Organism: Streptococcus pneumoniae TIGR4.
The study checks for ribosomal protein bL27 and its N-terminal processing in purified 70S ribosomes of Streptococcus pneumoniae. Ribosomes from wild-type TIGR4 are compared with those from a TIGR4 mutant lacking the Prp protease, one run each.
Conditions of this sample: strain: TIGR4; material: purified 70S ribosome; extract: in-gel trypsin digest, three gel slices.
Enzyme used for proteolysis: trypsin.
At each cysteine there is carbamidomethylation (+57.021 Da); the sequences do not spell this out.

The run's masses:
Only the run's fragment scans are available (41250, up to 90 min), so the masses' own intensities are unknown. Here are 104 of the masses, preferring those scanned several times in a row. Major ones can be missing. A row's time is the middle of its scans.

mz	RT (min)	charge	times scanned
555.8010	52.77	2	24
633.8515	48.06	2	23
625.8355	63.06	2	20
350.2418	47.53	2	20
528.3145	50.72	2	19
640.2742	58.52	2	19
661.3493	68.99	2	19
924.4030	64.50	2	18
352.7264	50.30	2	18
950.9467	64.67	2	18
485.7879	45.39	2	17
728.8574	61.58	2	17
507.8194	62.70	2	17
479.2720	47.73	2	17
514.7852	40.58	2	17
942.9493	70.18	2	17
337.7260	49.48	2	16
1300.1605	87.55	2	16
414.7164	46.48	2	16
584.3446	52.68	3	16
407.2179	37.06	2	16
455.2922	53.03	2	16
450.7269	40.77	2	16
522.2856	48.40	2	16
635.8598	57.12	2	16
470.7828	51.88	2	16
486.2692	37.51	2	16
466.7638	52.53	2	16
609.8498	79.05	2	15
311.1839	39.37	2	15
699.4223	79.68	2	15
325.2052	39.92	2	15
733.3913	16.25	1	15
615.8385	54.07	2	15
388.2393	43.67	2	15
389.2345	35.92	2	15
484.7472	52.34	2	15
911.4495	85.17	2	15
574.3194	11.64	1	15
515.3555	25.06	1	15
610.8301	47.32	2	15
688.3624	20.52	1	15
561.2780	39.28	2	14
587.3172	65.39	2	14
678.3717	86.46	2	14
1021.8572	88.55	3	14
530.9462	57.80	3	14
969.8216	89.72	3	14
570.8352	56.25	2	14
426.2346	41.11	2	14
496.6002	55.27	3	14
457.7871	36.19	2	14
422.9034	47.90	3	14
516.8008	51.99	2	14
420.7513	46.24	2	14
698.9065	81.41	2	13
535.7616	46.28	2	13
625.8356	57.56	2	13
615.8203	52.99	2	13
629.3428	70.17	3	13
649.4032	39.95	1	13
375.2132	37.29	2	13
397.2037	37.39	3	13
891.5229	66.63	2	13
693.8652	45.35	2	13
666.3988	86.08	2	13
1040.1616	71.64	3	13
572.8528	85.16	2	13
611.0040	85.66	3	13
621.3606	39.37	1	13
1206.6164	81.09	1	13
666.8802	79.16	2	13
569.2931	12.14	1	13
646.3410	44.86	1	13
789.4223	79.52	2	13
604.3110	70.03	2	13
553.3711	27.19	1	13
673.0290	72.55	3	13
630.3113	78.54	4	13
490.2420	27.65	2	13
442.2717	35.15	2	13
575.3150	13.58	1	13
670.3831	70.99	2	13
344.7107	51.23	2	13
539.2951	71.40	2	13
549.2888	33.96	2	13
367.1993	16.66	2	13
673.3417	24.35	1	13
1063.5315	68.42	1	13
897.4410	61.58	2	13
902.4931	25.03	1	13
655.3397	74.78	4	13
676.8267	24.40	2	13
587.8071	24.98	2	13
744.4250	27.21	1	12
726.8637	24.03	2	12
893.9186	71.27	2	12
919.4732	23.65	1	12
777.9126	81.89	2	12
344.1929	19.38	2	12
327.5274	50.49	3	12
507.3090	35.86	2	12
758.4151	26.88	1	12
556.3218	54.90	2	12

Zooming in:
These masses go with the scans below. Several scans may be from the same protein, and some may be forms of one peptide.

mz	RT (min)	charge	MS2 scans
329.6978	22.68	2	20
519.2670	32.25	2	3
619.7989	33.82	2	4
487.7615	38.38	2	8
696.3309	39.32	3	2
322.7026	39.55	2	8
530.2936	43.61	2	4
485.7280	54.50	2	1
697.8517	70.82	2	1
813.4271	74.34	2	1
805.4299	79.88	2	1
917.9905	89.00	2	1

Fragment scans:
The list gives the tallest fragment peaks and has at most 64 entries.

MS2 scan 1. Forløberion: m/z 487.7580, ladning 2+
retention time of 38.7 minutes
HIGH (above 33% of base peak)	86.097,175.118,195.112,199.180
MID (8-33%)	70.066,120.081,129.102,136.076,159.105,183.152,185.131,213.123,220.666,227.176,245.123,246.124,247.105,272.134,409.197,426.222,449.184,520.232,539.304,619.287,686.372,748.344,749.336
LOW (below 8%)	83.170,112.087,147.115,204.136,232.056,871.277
Proposed sequence: ILEVACNR, probability 0.99
Source protein: Methyltransferase (SP_1578, A0A0H2UR29)
Ions assigned: 175.12 y1 | 449.18 y3 | 520.23 y4 | 619.29 y5 | 748.34 y6 | 227.18 b2 | 272.13 y2-NH3 | 199.18 a2 | 86.10 immonium L/I | 112.09 immonium R-NH3

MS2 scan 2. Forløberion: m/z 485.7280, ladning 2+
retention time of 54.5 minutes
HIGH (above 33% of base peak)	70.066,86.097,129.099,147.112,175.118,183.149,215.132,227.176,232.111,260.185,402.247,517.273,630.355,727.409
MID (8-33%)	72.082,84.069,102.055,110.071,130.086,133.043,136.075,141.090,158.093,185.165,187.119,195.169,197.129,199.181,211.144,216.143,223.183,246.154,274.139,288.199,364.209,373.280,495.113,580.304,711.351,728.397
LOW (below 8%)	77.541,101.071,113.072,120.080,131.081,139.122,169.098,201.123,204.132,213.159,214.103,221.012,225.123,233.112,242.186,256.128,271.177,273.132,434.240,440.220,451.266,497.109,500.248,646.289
Proposed sequence: CVMEYLR, probability 0.98
Source protein: Methyltransferase (SP_1578, A0A0H2UR29)
Ions assigned: 175.12 y1 | 288.20 y2 | 451.27 y3 | 580.30 y4 | 711.35 y5 | 158.09 y1-NH3 | 271.18 y2-NH3 | 434.24 y3-NH3 | 133.04 a1 | 232.11 a2 | 72.08 immonium V | 86.10 immonium L/I | 102.06 immonium E | 136.08 immonium Y
Probably mixed in: ELPIDNIR (2+), giving 402.25 y3 | 517.27 y4 | 630.36 y5 | 727.41 y6

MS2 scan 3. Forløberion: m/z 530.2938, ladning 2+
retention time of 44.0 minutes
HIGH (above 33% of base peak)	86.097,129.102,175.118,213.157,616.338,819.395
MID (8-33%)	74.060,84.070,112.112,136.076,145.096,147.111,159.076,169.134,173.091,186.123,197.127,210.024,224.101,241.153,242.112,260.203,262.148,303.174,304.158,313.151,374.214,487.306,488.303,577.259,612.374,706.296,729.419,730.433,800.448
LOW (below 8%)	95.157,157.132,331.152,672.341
Proposed sequence: GTTAIELAQR, probability 0.99
Source protein: Methyltransferase (SP_1578, A0A0H2UR29)
Ions assigned: 175.12 y1 | 303.17 y2 | 374.21 y3 | 487.31 y4 | 616.34 y5 | 729.42 y6 | 800.45 y7 | 159.08 b2 | 242.11 b3-H2O | 313.15 b4-H2O | 74.06 immonium T | 86.10 immonium L/I

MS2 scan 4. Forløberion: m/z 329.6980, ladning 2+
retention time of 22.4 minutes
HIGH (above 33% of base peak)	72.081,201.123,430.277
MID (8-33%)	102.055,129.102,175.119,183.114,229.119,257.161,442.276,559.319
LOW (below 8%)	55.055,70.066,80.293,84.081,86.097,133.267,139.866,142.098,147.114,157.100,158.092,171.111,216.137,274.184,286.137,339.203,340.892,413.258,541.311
Proposed sequence: unknown

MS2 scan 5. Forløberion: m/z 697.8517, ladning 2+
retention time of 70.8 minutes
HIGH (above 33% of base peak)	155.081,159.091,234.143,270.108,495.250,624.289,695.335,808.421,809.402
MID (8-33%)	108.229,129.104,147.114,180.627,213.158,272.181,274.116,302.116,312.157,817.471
Proposed sequence: ATDWLIAEGGFSK, probability 0.99
Source protein: Methyltransferase (SP_1578, A0A0H2UR29)
Ions assigned: 147.11 y1 | 234.14 y2 | 495.25 y5 | 624.29 y6 | 695.34 y7 | 808.42 y8 | 155.08 b2-H2O | 270.11 b3-H2O | 159.09 immonium W

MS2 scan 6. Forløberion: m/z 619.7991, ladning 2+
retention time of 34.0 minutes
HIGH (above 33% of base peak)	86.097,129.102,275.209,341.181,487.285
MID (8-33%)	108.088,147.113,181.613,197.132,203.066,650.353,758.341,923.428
Proposed sequence: DSLSADYPDKK, probability 0.99
Source protein: Zinc-binding lipoprotein AdcA (adcA, O05703)
Ions assigned: 147.11 y1 | 275.21 y2 | 487.29 y4 | 650.35 y5 | 203.07 b2 | 129.10 y1-H2O | 341.18 int. PDK | 86.10 immonium L/I

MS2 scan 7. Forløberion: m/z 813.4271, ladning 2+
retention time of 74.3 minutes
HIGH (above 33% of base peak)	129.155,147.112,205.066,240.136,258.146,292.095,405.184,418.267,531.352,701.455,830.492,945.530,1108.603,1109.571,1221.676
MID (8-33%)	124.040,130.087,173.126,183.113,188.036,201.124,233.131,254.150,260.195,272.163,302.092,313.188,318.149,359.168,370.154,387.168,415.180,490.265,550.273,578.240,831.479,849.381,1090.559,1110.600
Proposed sequence: LSGM(ox)IYDEGLLGTLK, probability 0.99
Source protein: Methyltransferase (SP_1578, A0A0H2UR29)
Ions assigned: 147.11 y1 | 260.20 y2 | 418.27 y4 | 531.35 y5 | 701.46 y7 | 830.49 y8 | 945.53 y9 | 1108.60 y10 | 1221.68 y11 | 201.12 b2 | 258.15 b3 | 405.18 b4 | 130.09 y1-NH3 | 183.11 b2-H2O | 240.14 b3-H2O | 387.17 b4-H2O | 173.13 a2 | 205.07 int. GM(ox) | 254.15 int. LGT-H2O | 272.16 int. LGT | 292.10 int. SGM(ox) | 318.15 int. GM(ox)I

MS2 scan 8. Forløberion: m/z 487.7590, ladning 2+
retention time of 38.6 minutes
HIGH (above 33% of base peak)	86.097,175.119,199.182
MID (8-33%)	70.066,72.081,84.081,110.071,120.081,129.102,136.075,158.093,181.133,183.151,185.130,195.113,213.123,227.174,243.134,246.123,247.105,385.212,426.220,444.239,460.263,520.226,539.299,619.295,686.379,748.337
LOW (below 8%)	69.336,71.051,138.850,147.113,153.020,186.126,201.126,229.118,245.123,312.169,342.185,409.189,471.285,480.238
Same precursor as scan 1 and at about the same time. Recurring here: scan 1's b2, y1, y4, y5 and y6.
Proposed sequence: ILEVACNR, probability 0.95
Source protein: Methyltransferase (SP_1578, A0A0H2UR29)
Ions assigned: 175.12 y1 | 520.23 y4 | 619.30 y5 | 748.34 y6 | 227.17 b2 | 158.09 y1-NH3 | 199.18 a2 | 229.12 int. EV | 243.13 int. LE | 72.08 immonium V | 86.10 immonium L/I

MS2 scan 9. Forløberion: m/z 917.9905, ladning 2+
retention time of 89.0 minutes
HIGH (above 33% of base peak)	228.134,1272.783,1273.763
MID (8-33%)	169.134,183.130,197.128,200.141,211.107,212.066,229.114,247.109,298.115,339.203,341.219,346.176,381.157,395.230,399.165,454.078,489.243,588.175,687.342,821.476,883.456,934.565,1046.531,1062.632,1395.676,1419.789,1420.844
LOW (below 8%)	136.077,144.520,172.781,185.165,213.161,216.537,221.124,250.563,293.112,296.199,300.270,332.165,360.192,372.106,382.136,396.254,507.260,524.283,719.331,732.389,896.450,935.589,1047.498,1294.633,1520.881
Proposed sequence: LNIVTTFYPVYEFTK, probability 0.90
Source protein: Zinc-binding lipoprotein AdcA (adcA, O05703)
Ions assigned: 395.23 y3 | 687.34 y5 | 883.46 y7 | 1046.53 y8 | 1294.63 y10 | 1395.68 y11 | 228.13 b2 | 341.22 b3 | 211.11 b2-NH3 | 200.14 a2 | 360.19 int. YPV | 507.26 int. FYPV | 136.08 immonium Y

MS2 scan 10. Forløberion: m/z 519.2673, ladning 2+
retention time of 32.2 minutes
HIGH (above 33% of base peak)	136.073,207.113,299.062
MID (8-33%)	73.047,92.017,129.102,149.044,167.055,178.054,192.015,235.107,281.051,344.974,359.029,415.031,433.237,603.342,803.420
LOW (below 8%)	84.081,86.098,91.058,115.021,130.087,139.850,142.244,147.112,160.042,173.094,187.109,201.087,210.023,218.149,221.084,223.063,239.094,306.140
Proposed sequence: AYAEGLSQAK, probability 0.99
Source protein: Zinc-binding lipoprotein AdcA (adcA, O05703)
Ions assigned: 147.11 y1 | 218.15 y2 | 433.24 y4 | 603.34 y6 | 803.42 y8 | 235.11 b2 | 306.14 b3 | 129.10 y1-H2O | 130.09 y1-NH3 | 207.11 a2 | 84.08 immonium K-NH3 | 86.10 immonium L/I | 136.07 immonium Y

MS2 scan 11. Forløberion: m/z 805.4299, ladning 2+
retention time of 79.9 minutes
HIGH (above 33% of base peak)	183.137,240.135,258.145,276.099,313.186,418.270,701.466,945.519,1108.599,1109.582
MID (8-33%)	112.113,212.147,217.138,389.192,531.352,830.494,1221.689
Against scan 7, the neutral mass is about 15.99 Da lighter. Recurring here: that scan's b3, y4, y5, y7, y8, y9, y10 and y11. Moved by the same mass: that scan's b4 to 389.19.
Proposed sequence: LSGMIYDEGLLGTLK, probability 0.99
Source protein: Methyltransferase (SP_1578, A0A0H2UR29)
Ions assigned: 418.27 y4 | 531.35 y5 | 701.47 y7 | 830.49 y8 | 945.52 y9 | 1108.60 y10 | 1221.69 y11 | 258.15 b3 | 389.19 b4 | 240.14 b3-H2O

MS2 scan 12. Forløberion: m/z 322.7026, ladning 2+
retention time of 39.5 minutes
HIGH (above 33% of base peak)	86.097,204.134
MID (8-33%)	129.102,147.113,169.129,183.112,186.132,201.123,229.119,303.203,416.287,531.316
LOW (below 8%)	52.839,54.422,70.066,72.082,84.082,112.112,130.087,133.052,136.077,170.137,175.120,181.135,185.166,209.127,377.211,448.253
Proposed sequence: unknown

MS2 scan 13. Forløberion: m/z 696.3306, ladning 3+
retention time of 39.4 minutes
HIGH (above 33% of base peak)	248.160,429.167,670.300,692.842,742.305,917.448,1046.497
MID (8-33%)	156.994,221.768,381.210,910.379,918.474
Proposed sequence: QTTDQEGPAIEPEKAEDTK, probability 0.60
Source protein: Zinc-binding lipoprotein AdcA (adcA, O05703), if the peptide is right
Ions assigned: 248.16 y2 | 917.45 y8 | 1046.50 y9 | 692.84 y13^2+ | 429.17 b4-NH3 | 742.31 b7-H2O | 910.38 b9-H2O | 670.30 int. PEKAED

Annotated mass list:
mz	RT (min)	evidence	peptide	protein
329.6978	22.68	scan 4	not assigned	-
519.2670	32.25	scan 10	AYAEGLSQAK	adcA
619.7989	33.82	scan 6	DSLSADYPDKK	adcA
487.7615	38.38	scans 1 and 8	ILEVACNR	Methyltransferase (A0A0H2UR29)
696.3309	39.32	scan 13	QTTDQEGPAIEPEKAEDTK (uncertain)	adcA, if the peptide is right
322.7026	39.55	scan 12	not assigned	-
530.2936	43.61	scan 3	GTTAIELAQR	Methyltransferase (A0A0H2UR29)
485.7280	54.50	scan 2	CVMEYLR	Methyltransferase (A0A0H2UR29)
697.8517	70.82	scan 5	ATDWLIAEGGFSK	Methyltransferase (A0A0H2UR29)
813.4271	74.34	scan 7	LSGM(ox)IYDEGLLGTLK	Methyltransferase (A0A0H2UR29)
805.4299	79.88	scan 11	LSGMIYDEGLLGTLK	Methyltransferase (A0A0H2UR29)
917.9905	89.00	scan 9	LNIVTTFYPVYEFTK	adcA

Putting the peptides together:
- Scans 1, 2, 3, 5, 7, 8 and 11: 5 peptides of Methyltransferase (SP_1578, A0A0H2UR29). These scans cover residues 24-36, 40-57, 125-131 and 197-211 of its 252 residues.
- Scans 6, 9 and 10: 3 peptides of Zinc-binding lipoprotein AdcA (adcA, O05703). These scans cover residues 29-43, 157-167 and 187-196 of its 501 residues. Scan 13 may belong here too.